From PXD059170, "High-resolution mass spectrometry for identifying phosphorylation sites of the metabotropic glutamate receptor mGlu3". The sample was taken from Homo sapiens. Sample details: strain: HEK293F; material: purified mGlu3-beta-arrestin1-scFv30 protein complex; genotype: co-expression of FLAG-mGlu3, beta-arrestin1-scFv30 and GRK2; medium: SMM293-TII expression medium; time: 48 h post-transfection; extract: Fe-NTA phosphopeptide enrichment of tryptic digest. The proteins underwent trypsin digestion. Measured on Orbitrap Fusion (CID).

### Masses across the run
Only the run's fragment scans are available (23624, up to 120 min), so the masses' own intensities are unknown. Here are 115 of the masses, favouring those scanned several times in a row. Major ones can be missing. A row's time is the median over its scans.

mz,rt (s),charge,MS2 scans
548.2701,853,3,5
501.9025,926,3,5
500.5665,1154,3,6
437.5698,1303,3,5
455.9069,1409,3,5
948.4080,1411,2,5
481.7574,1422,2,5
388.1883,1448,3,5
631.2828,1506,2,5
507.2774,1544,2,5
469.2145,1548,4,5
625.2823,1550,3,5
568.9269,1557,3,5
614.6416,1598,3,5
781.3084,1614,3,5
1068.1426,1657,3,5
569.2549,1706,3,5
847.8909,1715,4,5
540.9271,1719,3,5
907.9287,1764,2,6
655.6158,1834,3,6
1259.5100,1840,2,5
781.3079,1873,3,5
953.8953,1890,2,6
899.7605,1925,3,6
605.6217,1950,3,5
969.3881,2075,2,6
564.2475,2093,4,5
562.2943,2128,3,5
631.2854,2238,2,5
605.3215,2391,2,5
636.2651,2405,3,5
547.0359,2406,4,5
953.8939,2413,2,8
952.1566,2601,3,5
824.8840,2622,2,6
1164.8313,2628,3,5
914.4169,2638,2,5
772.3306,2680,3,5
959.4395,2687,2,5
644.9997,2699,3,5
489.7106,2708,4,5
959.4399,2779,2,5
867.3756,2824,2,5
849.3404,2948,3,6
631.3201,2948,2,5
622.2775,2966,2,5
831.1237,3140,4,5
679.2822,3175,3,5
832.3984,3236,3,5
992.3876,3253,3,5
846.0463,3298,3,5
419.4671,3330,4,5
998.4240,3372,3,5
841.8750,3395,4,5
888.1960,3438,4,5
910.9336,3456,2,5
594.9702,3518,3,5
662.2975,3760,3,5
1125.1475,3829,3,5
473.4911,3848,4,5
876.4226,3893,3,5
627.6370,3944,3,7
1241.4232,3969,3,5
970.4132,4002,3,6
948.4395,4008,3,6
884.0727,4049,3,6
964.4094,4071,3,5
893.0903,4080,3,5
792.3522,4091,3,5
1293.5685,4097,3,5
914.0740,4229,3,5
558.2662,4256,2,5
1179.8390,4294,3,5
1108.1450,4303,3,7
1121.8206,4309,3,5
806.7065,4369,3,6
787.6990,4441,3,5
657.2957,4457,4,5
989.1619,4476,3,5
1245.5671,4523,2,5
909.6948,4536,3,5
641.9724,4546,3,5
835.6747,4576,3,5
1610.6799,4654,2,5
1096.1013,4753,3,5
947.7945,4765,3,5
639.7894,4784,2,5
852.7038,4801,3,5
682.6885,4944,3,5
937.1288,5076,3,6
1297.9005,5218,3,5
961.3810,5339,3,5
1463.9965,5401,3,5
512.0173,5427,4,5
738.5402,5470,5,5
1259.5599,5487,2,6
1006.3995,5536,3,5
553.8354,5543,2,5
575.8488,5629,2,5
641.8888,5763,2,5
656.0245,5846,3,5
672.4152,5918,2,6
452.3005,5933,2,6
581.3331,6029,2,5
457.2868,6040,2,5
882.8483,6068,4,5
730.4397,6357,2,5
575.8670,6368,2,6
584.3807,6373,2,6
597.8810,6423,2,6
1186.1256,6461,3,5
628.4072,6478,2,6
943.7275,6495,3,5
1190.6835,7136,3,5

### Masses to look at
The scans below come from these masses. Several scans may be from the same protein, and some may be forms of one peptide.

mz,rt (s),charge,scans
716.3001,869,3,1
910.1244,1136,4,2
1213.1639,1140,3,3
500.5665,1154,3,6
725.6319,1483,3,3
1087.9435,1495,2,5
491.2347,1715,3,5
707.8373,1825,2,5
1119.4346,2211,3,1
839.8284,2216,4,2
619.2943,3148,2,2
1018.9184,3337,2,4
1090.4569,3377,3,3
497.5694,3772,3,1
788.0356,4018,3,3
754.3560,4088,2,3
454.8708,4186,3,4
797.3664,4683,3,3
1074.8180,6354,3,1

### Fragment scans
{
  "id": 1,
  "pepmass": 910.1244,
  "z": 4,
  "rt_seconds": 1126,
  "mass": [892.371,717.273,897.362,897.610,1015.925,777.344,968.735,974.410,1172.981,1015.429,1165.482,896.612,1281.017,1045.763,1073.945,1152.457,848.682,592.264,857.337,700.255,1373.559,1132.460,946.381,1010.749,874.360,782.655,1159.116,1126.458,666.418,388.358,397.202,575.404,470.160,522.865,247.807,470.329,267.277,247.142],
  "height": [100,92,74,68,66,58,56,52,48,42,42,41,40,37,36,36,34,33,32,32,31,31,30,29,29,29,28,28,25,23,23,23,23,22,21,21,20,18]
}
Peak identities:
  592.264 y5
  777.344 y7 +GQ
  892.371 y8 +D
  1132.460 y21++
  974.410 y28+++
  717.273 b6
  1172.981 b22++
  1281.017 b24++ +SE
  1373.559 b26++ +NA
  874.360 y8-H2O
  946.381 y9-NH3
  470.160 b4-NH3
  700.255 b6-NH3
Peptide call: NEENTEPGAESSENADDPNKDTSENADGQSDENK
Match probability: 60%
Other contenders: none in contention

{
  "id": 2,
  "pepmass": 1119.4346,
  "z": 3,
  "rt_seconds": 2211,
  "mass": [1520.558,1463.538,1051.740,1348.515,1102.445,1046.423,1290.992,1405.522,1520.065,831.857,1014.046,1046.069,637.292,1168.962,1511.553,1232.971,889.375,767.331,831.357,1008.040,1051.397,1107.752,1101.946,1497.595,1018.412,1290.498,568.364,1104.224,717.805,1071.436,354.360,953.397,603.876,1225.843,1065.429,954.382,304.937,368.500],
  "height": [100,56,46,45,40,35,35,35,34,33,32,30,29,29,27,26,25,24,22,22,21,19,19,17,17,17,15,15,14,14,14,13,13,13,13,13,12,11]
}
Peak identities:
  568.364 y5
  637.292 y12++
  831.357 y16++
  953.397 y18++ +ED
  1046.423 y20++ +GE
  1232.971 y23++ +EDE
  1290.498 y24++ +D
  1405.522 y26++ +DD
  1520.065 y28++ +ND
  1101.946 y21-H2O++
  1102.445 y21-NH3++
  1511.553 y28-NH3++
  831.857 y16++ 13C
  1290.992 y24++ 13C
  1520.558 y28++ 13C
Peptide call: GFINDDDDEDEGEEDEGSDSGDSEDDVGHKK
Match probability: 90%
Other contenders: none in contention

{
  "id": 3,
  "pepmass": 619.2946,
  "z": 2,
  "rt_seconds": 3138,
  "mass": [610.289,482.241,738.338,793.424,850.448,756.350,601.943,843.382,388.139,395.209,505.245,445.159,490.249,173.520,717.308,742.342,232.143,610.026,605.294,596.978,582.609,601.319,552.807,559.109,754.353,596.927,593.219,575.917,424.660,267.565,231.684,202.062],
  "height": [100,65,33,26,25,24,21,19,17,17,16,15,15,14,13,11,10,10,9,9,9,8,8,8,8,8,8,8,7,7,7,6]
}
Peak identities:
  232.143 y2 +GR
  395.209 y3 +Y
  482.241 y4 +S
  793.424 y7 +PTL
  850.448 y8 +G
  490.249 y9++ +E
  388.139 b3 +(fo)-TEE
  445.159 b4 +G
  756.350 b7 +PTL
  843.382 b8 +S
  738.338 b7-H2O
  610.289 precursor-H2O++
Peptide call: (fo)-TEEGPTLSYGR
Match probability: 90%
Other contenders: none in contention

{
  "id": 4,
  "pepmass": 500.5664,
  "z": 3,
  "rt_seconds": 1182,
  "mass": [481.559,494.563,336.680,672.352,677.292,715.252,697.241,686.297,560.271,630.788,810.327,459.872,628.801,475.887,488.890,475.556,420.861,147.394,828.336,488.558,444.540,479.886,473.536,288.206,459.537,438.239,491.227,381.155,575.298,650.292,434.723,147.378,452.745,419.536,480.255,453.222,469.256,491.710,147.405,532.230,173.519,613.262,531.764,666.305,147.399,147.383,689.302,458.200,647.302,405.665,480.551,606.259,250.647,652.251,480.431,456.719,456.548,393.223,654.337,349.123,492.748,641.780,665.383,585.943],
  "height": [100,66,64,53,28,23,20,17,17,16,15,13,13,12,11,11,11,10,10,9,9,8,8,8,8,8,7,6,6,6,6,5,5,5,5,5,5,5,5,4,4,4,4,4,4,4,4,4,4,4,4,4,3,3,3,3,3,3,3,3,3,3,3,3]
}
Peak identities:
  438.239 y3 +YQK
  575.298 y4 +H
  672.352 y5 +P
  336.680 y5++
  393.223 y6++ +L
  480.255 y8++ +SS
  560.271 y9++ +C(cam)
  628.801 y10++ +H
  419.536 y10+++
  453.222 y11+++ +T
  381.155 b3 +(fo)-NTH
  715.252 b6 +C(cam)SS
  828.336 b7 +L
  613.262 b10++ +PHY
  677.292 b11++ +Q
  697.241 b6-H2O
  349.123 b6-H2O++
  810.327 b7-H2O
  405.665 b7-H2O++
  494.563 precursor-H2O+++
Peptide call: (fo)-NTHC(cam)SSLPHYQK
Match probability: 80%
Other contenders: none in contention

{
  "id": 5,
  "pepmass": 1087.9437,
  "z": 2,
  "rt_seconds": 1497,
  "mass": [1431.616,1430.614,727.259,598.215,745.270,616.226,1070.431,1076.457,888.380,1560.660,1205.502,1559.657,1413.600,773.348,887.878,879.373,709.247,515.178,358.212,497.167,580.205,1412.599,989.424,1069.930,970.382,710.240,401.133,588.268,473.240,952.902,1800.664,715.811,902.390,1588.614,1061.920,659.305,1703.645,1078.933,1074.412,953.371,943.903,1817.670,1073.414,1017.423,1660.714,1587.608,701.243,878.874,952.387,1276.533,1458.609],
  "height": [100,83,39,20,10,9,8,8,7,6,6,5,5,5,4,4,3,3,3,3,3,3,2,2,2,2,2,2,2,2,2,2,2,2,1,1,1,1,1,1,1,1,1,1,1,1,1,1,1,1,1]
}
Peak identities:
  358.212 y3 +PNK
  473.240 y4 +D
  588.268 y5 +D
  659.305 y6 +A
  773.348 y7 +N
  902.390 y8 +E
  989.424 y9 +S
  1076.457 y10 +S
  1205.502 y11 +E
  1276.533 y12 +A
  1430.614 y14 +PG
  715.811 y14++
  1559.657 y15 +E
  1660.714 y16 +T
  887.878 y17++ +N
  401.133 b3 +(fo)-NEE
  515.178 b4 +N
  616.226 b5 +T
  745.270 b6 +E
  970.382 b9 +PGA
  1587.608 b15
  1817.670 b17 +DD
  1412.599 y14-H2O
  878.874 y17-H2O++
  879.373 y17-NH3++
  497.167 b4-H2O
  598.215 b5-H2O
  727.259 b6-H2O
  1078.933 precursor-H2O++
  888.380 y17++ 13C
  1431.616 y14 13C
  1560.660 y15 13C
  1588.614 b15 13C
Peptide call: (fo)-NEENTEPGAESSENADDPNK
Match probability: 85%
Other contenders: none in contention

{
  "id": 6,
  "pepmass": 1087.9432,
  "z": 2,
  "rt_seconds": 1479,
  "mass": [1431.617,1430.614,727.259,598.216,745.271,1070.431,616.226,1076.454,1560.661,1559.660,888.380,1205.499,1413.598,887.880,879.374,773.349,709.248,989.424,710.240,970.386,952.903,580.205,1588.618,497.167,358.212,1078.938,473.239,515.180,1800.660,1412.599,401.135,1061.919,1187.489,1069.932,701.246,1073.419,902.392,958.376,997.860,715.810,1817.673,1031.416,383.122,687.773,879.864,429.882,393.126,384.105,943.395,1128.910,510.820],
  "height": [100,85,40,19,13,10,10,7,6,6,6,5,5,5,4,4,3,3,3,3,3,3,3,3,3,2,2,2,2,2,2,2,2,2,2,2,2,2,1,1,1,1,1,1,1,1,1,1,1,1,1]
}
The same precursor as scan 5 and at about the same time. Recurring here: that scan's y8, y9, y10, y11, y14, y14++, y15 and y17++.
Peak identities:
  358.212 y3 +PNK
  473.239 y4 +D
  773.349 y7 +NAD
  902.392 y8 +E
  989.424 y9 +S
  1076.454 y10 +S
  1205.499 y11 +E
  1430.614 y14 +PGA
  715.810 y14++
  1559.660 y15 +E
  887.880 y17++ +NT
  401.135 b3 +(fo)-NEE
  515.180 b4 +N
  616.226 b5 +T
  745.271 b6 +E
  970.386 b9 +PGA
  1817.673 b17
  1187.489 y11-H2O
  1412.599 y14-H2O
  1413.598 y14-NH3
  879.374 y17-NH3++
  943.395 y18-H2O++
  383.122 b3-H2O
  384.105 b3-NH3
  497.167 b4-H2O
  598.216 b5-H2O
  727.259 b6-H2O
  1800.660 b17-NH3
  1078.938 precursor-H2O++
  888.380 y17++ 13C
  1431.617 y14 13C
  1560.661 y15 13C
Peptide call: (fo)-NEENTEPGAESSENADDPNK
Match probability: 85%
Other contenders: none in contention

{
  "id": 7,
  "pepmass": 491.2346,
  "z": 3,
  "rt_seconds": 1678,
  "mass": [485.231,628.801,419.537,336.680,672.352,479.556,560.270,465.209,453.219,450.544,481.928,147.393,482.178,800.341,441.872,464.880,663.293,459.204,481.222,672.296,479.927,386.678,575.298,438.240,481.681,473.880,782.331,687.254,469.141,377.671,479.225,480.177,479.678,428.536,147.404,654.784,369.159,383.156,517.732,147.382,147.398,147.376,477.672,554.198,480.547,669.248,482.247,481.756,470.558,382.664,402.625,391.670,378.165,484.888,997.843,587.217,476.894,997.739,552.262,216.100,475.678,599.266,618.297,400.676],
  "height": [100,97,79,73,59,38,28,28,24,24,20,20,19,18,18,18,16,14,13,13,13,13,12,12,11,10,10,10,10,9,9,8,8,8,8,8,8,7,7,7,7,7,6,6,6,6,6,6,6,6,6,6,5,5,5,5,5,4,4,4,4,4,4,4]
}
Peak identities:
  438.240 y3 +YQK
  575.298 y4 +H
  672.352 y5 +P
  336.680 y5++
  560.270 y9++
  628.801 y10++ +H
  419.537 y10+++
  453.219 y11+++ +T
  216.100 b2 +NT
  687.254 b6
  800.341 b7 +L
  400.676 b7++
  517.732 b9++ +PH
  599.266 b10++ +Y
  663.293 b11++ +Q
  669.248 b6-H2O
  782.331 b7-H2O
  391.670 b7-H2O++
  654.784 b11-NH3++
  485.231 precursor-H2O+++
Peptide call: NTHC(cam)SSLPHYQK
Match probability: 99%
Other contenders: none in contention

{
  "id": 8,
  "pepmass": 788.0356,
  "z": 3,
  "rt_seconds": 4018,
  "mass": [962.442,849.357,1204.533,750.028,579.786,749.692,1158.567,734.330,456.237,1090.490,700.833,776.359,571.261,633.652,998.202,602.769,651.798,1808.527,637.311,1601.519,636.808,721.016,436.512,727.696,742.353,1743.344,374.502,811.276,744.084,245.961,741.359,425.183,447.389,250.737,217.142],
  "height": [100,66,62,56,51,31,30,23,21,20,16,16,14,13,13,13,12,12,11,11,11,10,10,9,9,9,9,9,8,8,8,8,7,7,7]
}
Peak identities:
  456.237 y4
  571.261 y5 +D
  734.330 y6 +Y
  849.357 y7 +D
  425.183 y7++
  962.442 y8 +L
  1158.567 y10 +PV
  579.786 y10++
  636.808 y11++ +N
  749.692 y20+++
  1090.490 b10
  1204.533 b11 +N
  602.769 b11++
  700.833 b13++ +PV
  637.311 y11++ 13C
  750.028 y20+++ 13C
Peptide call: DSFDDRGPSLNPVLDYDHGSR
Match probability: 90%
Other contenders: none in contention

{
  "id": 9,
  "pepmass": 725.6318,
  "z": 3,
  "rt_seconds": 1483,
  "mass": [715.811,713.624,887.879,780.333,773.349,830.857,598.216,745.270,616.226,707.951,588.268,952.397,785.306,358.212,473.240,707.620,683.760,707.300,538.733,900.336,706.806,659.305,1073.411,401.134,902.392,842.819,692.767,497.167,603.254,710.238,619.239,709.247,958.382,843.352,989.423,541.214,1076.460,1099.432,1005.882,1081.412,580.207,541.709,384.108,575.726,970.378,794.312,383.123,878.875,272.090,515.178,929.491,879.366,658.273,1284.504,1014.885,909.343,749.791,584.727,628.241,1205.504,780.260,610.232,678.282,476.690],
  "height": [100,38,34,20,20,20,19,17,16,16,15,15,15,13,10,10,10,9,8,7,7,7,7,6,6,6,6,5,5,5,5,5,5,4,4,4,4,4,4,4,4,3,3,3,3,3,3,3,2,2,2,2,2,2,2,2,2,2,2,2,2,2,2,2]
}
Same neutral mass as scan 5, at another charge and at about the same time. Shared peaks include that scan's y6, y7, y8, y9, y10, y11, y14++ and y17++.
Peak identities:
  358.212 y3 +PNK
  473.240 y4 +D
  588.268 y5 +D
  659.305 y6 +A
  773.349 y7 +N
  902.392 y8 +E
  989.423 y9 +S
  1076.460 y10 +S
  538.733 y10++
  1205.504 y11 +E
  603.254 y11++
  715.811 y14++ +PGA
  780.333 y15++ +E
  830.857 y16++ +T
  887.879 y17++ +N
  952.397 y18++ +E
  678.282 y19+++ +E
  272.090 b2 +(fo)-NE
  401.134 b3 +E
  515.178 b4 +N
  616.226 b5 +T
  745.270 b6 +E
  970.378 b9 +PGA
  1099.432 b10 +E
  658.273 y13-H2O++
  706.806 y14-H2O++
  707.300 y14-NH3++
  878.875 y17-H2O++
  879.366 y17-NH3++
  383.123 b3-H2O
  384.108 b3-NH3
  497.167 b4-H2O
  598.216 b5-H2O
  1081.412 b10-H2O
Peptide call: (fo)-NEENTEPGAESSENADDPNK
Match probability: 65%
Other contenders: none in contention

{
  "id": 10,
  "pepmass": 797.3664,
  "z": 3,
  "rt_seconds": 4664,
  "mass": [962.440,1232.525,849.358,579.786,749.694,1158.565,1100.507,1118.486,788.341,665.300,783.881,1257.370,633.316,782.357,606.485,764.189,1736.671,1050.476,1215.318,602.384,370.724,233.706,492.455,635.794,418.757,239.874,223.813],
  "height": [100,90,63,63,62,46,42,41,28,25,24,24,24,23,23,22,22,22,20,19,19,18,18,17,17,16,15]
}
Peak identities: nothing assigned
Peptide call: no reliable match

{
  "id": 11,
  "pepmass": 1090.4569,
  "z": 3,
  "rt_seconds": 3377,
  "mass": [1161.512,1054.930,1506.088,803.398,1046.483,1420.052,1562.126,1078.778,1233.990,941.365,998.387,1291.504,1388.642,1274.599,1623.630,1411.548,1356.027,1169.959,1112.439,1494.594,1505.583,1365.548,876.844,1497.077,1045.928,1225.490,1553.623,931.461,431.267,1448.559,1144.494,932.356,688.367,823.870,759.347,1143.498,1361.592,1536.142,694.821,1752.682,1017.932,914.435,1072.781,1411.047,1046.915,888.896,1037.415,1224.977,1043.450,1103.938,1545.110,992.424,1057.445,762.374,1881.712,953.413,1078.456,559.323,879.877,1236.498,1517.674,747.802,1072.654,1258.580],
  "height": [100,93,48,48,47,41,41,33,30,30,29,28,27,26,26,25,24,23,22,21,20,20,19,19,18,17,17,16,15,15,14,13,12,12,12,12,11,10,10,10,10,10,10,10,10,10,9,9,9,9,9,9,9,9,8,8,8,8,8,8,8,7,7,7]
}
Peak identities:
  431.267 y4
  559.323 y5 +Q
  688.367 y6 +E
  803.398 y7 +D
  931.461 y8 +Q
  1046.483 y9 +D
  1161.512 y10 +D
  1274.599 y11 +L
  1388.642 y12 +N
  694.821 y12++
  1517.674 y13 +E
  759.347 y13++
  823.870 y14++ +E
  762.374 b6
  992.424 b8 +DD
  1236.498 b10 +DE
  1365.548 b11 +E
  1494.594 b12 +E
  747.802 b12++
  1623.630 b13 +E
  1752.682 b14 +E
  876.844 b14++
  1881.712 b15 +E
  941.365 b15++
  998.387 b16++ +N
  1054.930 b17++ +L
  1112.439 b18++ +D
  1169.959 b19++ +D
  1233.990 b20++ +Q
  1291.504 b21++ +D
  1356.027 b22++ +E
  1420.052 b23++ +Q
  1448.559 b24++ +G
  1505.583 b25++ +N
  1562.126 b26++ +L
  914.435 y8-NH3
  1143.498 y10-H2O
  1144.494 y10-NH3
  879.877 y15-NH3++
  932.356 b15-H2O++
  1045.928 b17-H2O++
  1103.938 b18-NH3++
  1224.977 b20-H2O++
  1225.490 b20-NH3++
  1411.047 b23-H2O++
  1411.548 b23-NH3++
  1497.077 b25-NH3++
  1553.623 b26-NH3++
  1506.088 b25++ 13C
Peptide call: KFVEEEDDDEEEEEENLDDQDEQGNLK
Match probability: 99%
Other contenders: none in contention

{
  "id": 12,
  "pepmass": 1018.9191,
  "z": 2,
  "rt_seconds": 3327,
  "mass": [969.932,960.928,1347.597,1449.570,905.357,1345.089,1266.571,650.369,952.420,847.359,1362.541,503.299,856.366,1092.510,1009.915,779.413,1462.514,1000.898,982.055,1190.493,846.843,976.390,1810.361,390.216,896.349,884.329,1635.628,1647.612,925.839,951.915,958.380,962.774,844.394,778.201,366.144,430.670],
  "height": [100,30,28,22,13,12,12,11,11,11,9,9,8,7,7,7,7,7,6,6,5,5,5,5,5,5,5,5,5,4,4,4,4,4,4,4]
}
Peak identities:
  390.216 y3 +QSR
  503.299 y4 +L
  650.369 y5 +F
  779.413 y6 +E
  1190.493 y9 +ES(ph)D
  1362.541 y11 +GD
  1449.570 y12 +S
  1635.628 y14 +GE
  905.357 y16++ +SS
  847.359 b9
  976.390 b10 +E
  1647.612 b15
  1092.510 y9-H3PO4
  856.366 y16-H3PO4++
  896.349 y16-H2O++
  958.380 b10-H2O
  969.932 precursor-H3PO4++
  1009.915 precursor-H2O++
Peptide call: INSSGESGDES(ph)DEFLQSR
Match probability: 99%
Other contenders: none in contention

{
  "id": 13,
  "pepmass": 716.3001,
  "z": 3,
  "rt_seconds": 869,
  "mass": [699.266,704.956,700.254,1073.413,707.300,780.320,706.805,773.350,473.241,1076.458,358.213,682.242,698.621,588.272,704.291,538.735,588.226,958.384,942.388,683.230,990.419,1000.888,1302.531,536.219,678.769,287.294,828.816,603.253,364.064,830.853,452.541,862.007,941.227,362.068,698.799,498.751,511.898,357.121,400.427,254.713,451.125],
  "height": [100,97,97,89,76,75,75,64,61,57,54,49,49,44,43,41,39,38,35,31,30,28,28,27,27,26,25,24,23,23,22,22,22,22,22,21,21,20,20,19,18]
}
Relative to scan 6, the neutral mass is about 27.99 Da lighter. The peaks in common include that scan's y3, y4, y7 and y10. Moved by the same mass: scan 6's b5 to 588.226, b9 to 942.388.
Peak identities:
  358.213 y3 +PNK
  473.241 y4 +D
  588.272 y5 +D
  773.350 y7 +NA
  1076.458 y10 +SSE
  538.735 y10++
  603.253 y11++ +E
  780.320 y15++
  830.853 y16++ +T
  588.226 b5
  942.388 b9
  706.805 y14-H2O++
  707.300 y14-NH3++
  699.266 b6-H2O
  700.254 b6-NH3
Peptide call: NEENTEPGAESSENADDPNK
Match probability: 90%
Other contenders: none in contention

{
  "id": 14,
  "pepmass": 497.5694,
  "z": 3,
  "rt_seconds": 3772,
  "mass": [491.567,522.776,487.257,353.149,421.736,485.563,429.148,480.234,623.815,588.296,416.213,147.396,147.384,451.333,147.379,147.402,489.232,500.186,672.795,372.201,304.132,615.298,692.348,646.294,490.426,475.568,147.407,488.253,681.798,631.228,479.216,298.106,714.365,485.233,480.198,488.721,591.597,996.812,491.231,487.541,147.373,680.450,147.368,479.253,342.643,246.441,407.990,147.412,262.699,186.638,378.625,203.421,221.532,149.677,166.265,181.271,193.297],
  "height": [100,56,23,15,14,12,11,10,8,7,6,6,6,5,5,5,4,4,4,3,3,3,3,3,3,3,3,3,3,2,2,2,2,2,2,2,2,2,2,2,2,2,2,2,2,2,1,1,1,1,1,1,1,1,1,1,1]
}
Peak identities:
  372.201 y6++
  421.736 y7++ +V
  487.257 y8++ +M
  522.776 y9++ +A
  588.296 y10++ +M
  623.815 y11++ +A
  416.213 y11+++
  672.795 b12++
  615.298 y11-NH3++
  298.106 b3-H2O
  429.148 b4-H2O
  500.186 b5-H2O
  631.228 b6-H2O
  491.567 precursor-H2O+++
Peptide call: EDAMAMVDHCLKK
Match probability: 99%
Other contenders: none in contention

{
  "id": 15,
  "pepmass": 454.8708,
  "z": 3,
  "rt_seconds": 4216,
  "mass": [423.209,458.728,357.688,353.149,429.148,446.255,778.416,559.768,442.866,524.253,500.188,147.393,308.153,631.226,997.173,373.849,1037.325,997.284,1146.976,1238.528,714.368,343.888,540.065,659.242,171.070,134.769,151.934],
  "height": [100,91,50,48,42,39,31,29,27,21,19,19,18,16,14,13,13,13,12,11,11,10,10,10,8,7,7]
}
Against scan 14, the neutral mass is about 128.10 Da lighter. Moved by the same mass, divided by the ion's charge: that scan's y6++ to 308.153 (y5++ here), y7++ to 357.688 (y6++ here), y8++ to 423.209 (y7++ here), y9++ to 458.728 (y8++ here), y10++ to 524.253 (y9++ here).
Peak identities:
  308.153 y5++
  714.368 y6 +V
  357.688 y6++
  423.209 y7++ +M
  458.728 y8++ +A
  524.253 y9++ +M
  559.768 y10++ +A
  429.148 b4-H2O
  500.188 b5-H2O
  631.226 b6-H2O
Peptide call: EDAMAMVDHCLK
Match probability: 99%
Other contenders: none in contention

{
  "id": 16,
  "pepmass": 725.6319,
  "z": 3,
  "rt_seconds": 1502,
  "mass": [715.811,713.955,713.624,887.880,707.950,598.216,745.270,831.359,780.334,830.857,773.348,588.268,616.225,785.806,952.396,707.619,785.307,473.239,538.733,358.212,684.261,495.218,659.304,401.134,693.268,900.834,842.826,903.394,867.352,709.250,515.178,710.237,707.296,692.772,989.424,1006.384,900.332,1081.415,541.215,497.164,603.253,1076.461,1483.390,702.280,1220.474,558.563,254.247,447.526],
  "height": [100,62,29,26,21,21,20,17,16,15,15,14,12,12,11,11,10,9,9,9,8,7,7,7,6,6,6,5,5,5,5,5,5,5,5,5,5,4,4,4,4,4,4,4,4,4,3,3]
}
The same neutral mass as scan 5, in a different charge state and at about the same time. Shared peaks include scan 5's y4, y5, y6, y7, y9, y10, y14++ and y17++.
Peak identities:
  358.212 y3 +PNK
  473.239 y4 +D
  588.268 y5 +D
  659.304 y6 +A
  773.348 y7 +N
  989.424 y9 +SE
  495.218 y9++
  1076.461 y10 +S
  538.733 y10++
  603.253 y11++ +E
  715.811 y14++ +PGA
  780.334 y15++ +E
  830.857 y16++ +T
  887.880 y17++ +N
  952.396 y18++ +E
  401.134 b3 +(fo)-NEE
  515.178 b4 +N
  616.225 b5 +T
  745.270 b6 +E
  707.296 y14-NH3++
  497.164 b4-H2O
  598.216 b5-H2O
  1081.415 b10-H2O
  831.359 y16++ 13C
Peptide call: (fo)-NEENTEPGAESSENADDPNK
Match probability: 80%
Other contenders: none in contention

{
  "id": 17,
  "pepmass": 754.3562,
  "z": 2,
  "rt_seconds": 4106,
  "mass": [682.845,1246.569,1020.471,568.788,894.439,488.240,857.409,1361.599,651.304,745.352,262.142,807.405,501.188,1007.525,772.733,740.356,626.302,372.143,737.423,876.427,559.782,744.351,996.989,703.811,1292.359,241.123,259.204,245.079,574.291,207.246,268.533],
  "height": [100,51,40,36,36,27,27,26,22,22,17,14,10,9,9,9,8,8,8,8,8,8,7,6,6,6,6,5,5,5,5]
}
Peak identities:
  262.142 y2 +DK
  488.240 y4 +PE
  651.304 y5 +Y
  807.405 y6 +R
  894.439 y7 +S
  1007.525 y8 +L
  568.788 y9++ +E
  626.302 y10++ +D
  682.845 y11++ +L
  372.143 b3 +(fo)-DLD
  501.188 b4 +E
  857.409 b7 +LSR
  1020.471 b8 +Y
  1246.569 b10 +PE
  1361.599 b11 +D
  876.427 y7-H2O
  559.782 y9-H2O++
  745.352 precursor-H2O++
  245.079 internal DE
Peptide call: (fo)-DLDELSRYPEDK
Match probability: 90%
Other contenders: none in contention

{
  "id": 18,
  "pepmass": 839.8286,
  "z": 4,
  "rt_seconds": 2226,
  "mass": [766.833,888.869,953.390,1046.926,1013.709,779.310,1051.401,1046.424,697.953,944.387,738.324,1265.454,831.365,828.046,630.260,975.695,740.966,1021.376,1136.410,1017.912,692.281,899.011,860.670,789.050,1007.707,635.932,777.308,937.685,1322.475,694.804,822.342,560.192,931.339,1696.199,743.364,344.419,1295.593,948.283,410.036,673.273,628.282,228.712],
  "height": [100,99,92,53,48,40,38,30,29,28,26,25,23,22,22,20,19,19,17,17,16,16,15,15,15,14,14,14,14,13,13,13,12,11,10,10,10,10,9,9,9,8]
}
Peak identities:
  694.804 y13++
  738.324 y14++ +S
  766.833 y15++ +G
  888.869 y17++ +DE
  953.390 y18++ +E
  635.932 y18+++
  1017.912 y19++ +E
  1046.424 y20++ +G
  697.953 y20+++
  740.966 y21+++ +E
  779.310 y22+++ +D
  860.670 y24+++ +DE
  899.011 y25+++ +D
  975.695 y27+++ +DD
  1013.709 y28+++ +N
  1051.401 y29+++ +I
  777.308 b7
  1021.376 b9 +DE
  1136.410 b10 +D
  1265.454 b11 +E
  1322.475 b12 +G
  628.282 y12-H2O++
  822.342 y16-H2O++
  944.387 y18-H2O++
  1046.926 y20++ 13C
Peptide call: GFINDDDDEDEGEEDEGSDSGDSEDDVGHKK
Match probability: 90%
Other contenders: none in contention

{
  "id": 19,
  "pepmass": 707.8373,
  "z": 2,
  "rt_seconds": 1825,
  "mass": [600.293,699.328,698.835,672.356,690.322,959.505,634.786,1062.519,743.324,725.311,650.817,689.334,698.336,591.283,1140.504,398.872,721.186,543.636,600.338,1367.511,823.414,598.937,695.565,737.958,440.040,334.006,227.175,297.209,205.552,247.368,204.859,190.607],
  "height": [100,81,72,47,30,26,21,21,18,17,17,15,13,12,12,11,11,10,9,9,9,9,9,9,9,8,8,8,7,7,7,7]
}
Against scan 7, this peptide measures about 57.02 Da lighter. Shared peaks include scan 7's y5. Shifted by that mass, divided by the ion's charge: that scan's b7 to 743.324, b11++ to 634.786, y10++ to 600.293.
Peak identities:
  672.356 y5
  959.505 y8 +SSL
  1062.519 y9 +C
  600.293 y10++ +H
  650.817 y11++ +T
  743.324 b7
  1140.504 b10 +PHY
  634.786 b11++ +Q
  591.283 y10-H2O++
  725.311 b7-H2O
  698.835 precursor-H2O++
  699.328 precursor-NH3++
Peptide call: NTHCSSLPHYQK
Match probability: 99%
Other contenders: none in contention

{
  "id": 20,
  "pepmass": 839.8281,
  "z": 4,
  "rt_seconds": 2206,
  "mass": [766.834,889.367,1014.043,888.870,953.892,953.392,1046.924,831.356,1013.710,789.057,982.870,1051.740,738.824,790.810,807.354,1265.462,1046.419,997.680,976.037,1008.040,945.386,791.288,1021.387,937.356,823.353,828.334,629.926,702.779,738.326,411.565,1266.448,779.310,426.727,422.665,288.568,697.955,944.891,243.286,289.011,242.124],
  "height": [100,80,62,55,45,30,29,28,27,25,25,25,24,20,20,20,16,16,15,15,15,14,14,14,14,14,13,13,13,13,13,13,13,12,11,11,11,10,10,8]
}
The same neutral mass as scan 2, at another charge and at about the same time. Recurring here: that scan's y16++, y18++ and y20++.
Peak identities:
  738.326 y14++
  766.834 y15++ +G
  831.356 y16++ +E
  888.870 y17++ +D
  953.392 y18++ +E
  1046.419 y20++ +GE
  697.955 y20+++
  779.310 y22+++ +DE
  937.356 y26+++
  1013.710 y28+++ +ND
  1021.387 b9
  1265.462 b11 +DE
  889.367 y17++ 13C
  953.892 y18++ 13C
  1014.043 y28+++ 13C
  1046.924 y20++ 13C
Peptide call: GFINDDDDEDEGEEDEGSDSGDSEDDVGHKK
Match probability: 90%
Other contenders: none in contention

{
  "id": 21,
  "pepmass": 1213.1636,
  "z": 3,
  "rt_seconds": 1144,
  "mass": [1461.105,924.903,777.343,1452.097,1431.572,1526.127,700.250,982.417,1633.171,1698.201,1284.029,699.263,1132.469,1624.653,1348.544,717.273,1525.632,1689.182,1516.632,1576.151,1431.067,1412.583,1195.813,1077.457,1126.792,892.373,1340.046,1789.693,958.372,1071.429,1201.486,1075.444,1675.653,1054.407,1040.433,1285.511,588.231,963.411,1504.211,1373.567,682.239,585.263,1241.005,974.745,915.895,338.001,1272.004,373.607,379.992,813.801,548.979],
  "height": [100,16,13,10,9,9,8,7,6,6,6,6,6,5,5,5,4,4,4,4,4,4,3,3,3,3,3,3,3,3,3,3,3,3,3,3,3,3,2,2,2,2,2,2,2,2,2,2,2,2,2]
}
Against scan 13, this peptide measures about 1490.59 Da heavier. Shared peaks include scan 13's b5. Moved by the same mass, divided by the ion's charge: that scan's y10++ to 1284.029 (y24++ here), y11++ to 1348.544 (y25++ here), y15++ to 1525.632 (y29++ here), y16++ to 1576.151 (y30++ here).
Peak identities:
  777.343 y7
  892.373 y8 +D
  963.411 y9 +A
  1077.457 y10 +N
  924.903 y17++
  982.417 y18++ +D
  1075.444 y20++ +AD
  1132.469 y21++ +N
  1284.029 y24++ +SSE
  1348.544 y25++ +E
  1412.583 y27++ +GA
  1461.105 y28++ +P
  1525.632 y29++ +E
  1576.151 y30++ +T
  1633.171 y31++ +N
  588.231 b5
  717.273 b6 +E
  1071.429 b10
  1789.693 b17
  1373.567 b26++
  1431.067 b27++ +D
  1624.653 b31++
  1689.182 b32++ +E
  915.895 y17-H2O++
  1340.046 y25-NH3++
  1452.097 y28-H2O++
  1516.632 y29-H2O++
  699.263 b6-H2O
  700.250 b6-NH3
  1054.407 b10-NH3
  1272.004 b24-H2O++
  1431.572 b27++ 13C
  1526.127 y29++ 13C
Peptide call: NEENTEPGAESSENADDPNKDTSENADGQSDENK
Match probability: 99%
Other contenders: none in contention

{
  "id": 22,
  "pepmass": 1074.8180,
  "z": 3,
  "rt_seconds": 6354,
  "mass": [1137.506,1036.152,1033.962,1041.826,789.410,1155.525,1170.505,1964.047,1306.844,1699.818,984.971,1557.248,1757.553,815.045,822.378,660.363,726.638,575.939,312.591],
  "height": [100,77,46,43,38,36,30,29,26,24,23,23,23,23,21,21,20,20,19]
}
Peak identities:
  660.363 y6
  789.410 y7 +E
  1170.505 y10 +S(ph)DV
  1033.962 y18++
  1155.525 b10
  822.378 y15-H3PO4++
  984.971 y18-H3PO4++
  1137.506 b10-H2O
  1041.826 precursor-H3PO4+++
Peptide call: EPWDGRDGELPVEDDIDLS(ph)DVELDDLGK via the M+1 peak
Match probability: 60%
Other contenders: none in contention

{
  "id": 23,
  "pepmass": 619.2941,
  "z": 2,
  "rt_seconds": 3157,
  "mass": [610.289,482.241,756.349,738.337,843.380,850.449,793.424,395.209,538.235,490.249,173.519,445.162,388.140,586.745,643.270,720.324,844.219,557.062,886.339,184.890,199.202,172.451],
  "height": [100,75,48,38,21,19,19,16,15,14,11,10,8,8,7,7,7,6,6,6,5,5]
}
Same precursor as scan 3 and at about the same time. Shared peaks include that scan's b4, b7, b8, y3, y4, y7, y8 and y9++.
Peak identities:
  395.209 y3 +YGR
  482.241 y4 +S
  793.424 y7 +PTL
  850.449 y8 +G
  490.249 y9++ +E
  388.140 b3 +(fo)-TEE
  445.162 b4 +G
  643.270 b6 +PT
  756.349 b7 +L
  843.380 b8 +S
  738.337 b7-H2O
  610.289 precursor-H2O++
Peptide call: (fo)-TEEGPTLSYGR
Match probability: 90%
Other contenders: none in contention

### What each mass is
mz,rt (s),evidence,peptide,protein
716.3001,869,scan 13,NEENTEPGAESSENADDPNK,MATR3
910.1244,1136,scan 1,NEENTEPGAESSENADDPNKDTSENADGQSDENK (uncertain),"MATR3, if the peptide is right"
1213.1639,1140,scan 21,NEENTEPGAESSENADDPNKDTSENADGQSDENK,MATR3
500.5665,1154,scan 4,(fo)-NTHC(cam)SSLPHYQK (uncertain),"MATR3, if the peptide is right"
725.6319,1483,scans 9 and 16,(fo)-NEENTEPGAESSENADDPNK (uncertain),"MATR3, if the peptide is right"
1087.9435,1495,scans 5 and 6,(fo)-NEENTEPGAESSENADDPNK,MATR3
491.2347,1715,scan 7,NTHC(cam)SSLPHYQK,MATR3
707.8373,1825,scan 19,NTHCSSLPHYQK,MATR3
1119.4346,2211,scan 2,GFINDDDDEDEGEEDEGSDSGDSEDDVGHKK,SUPT6H
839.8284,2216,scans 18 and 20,GFINDDDDEDEGEEDEGSDSGDSEDDVGHKK,SUPT6H
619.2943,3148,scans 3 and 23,(fo)-TEEGPTLSYGR,MATR3
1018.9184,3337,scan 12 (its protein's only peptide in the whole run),INSSGESGDES(ph)DEFLQSR,EIF5B (rests on one peptide)
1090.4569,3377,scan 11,KFVEEEDDDEEEEEENLDDQDEQGNLK,SUPT6H
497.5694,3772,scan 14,EDAMAMVDHCLKK,MATR3
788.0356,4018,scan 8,DSFDDRGPSLNPVLDYDHGSR,MATR3
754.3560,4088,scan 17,(fo)-DLDELSRYPEDK,MATR3
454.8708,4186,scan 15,EDAMAMVDHCLK,MATR3
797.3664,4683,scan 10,not assigned,-
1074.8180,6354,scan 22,EPWDGRDGELPVEDDIDLS(ph)DVELDDLGK via the M+1 peak (uncertain),"PDIA6, if the peptide is right"

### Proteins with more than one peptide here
- Scans 2, 11, 18 and 20: 2 peptides of Transcription elongation factor SPT6 (SUPT6H, Q7KZ85). These scans cover residues 29-86 of its 1726 residues.
- Scans 3, 5, 6, 7, 8, 13, 14, 15, 17, 19, 21 and 23: 8 peptides of Matrin-3 (MATR3, P43243). These scans cover residues 121-132, 150-160, 187-207, 543-555, 737-770 and 818-829 of its 847 residues. Scans 1, 4, 9 and 16 may belong here too.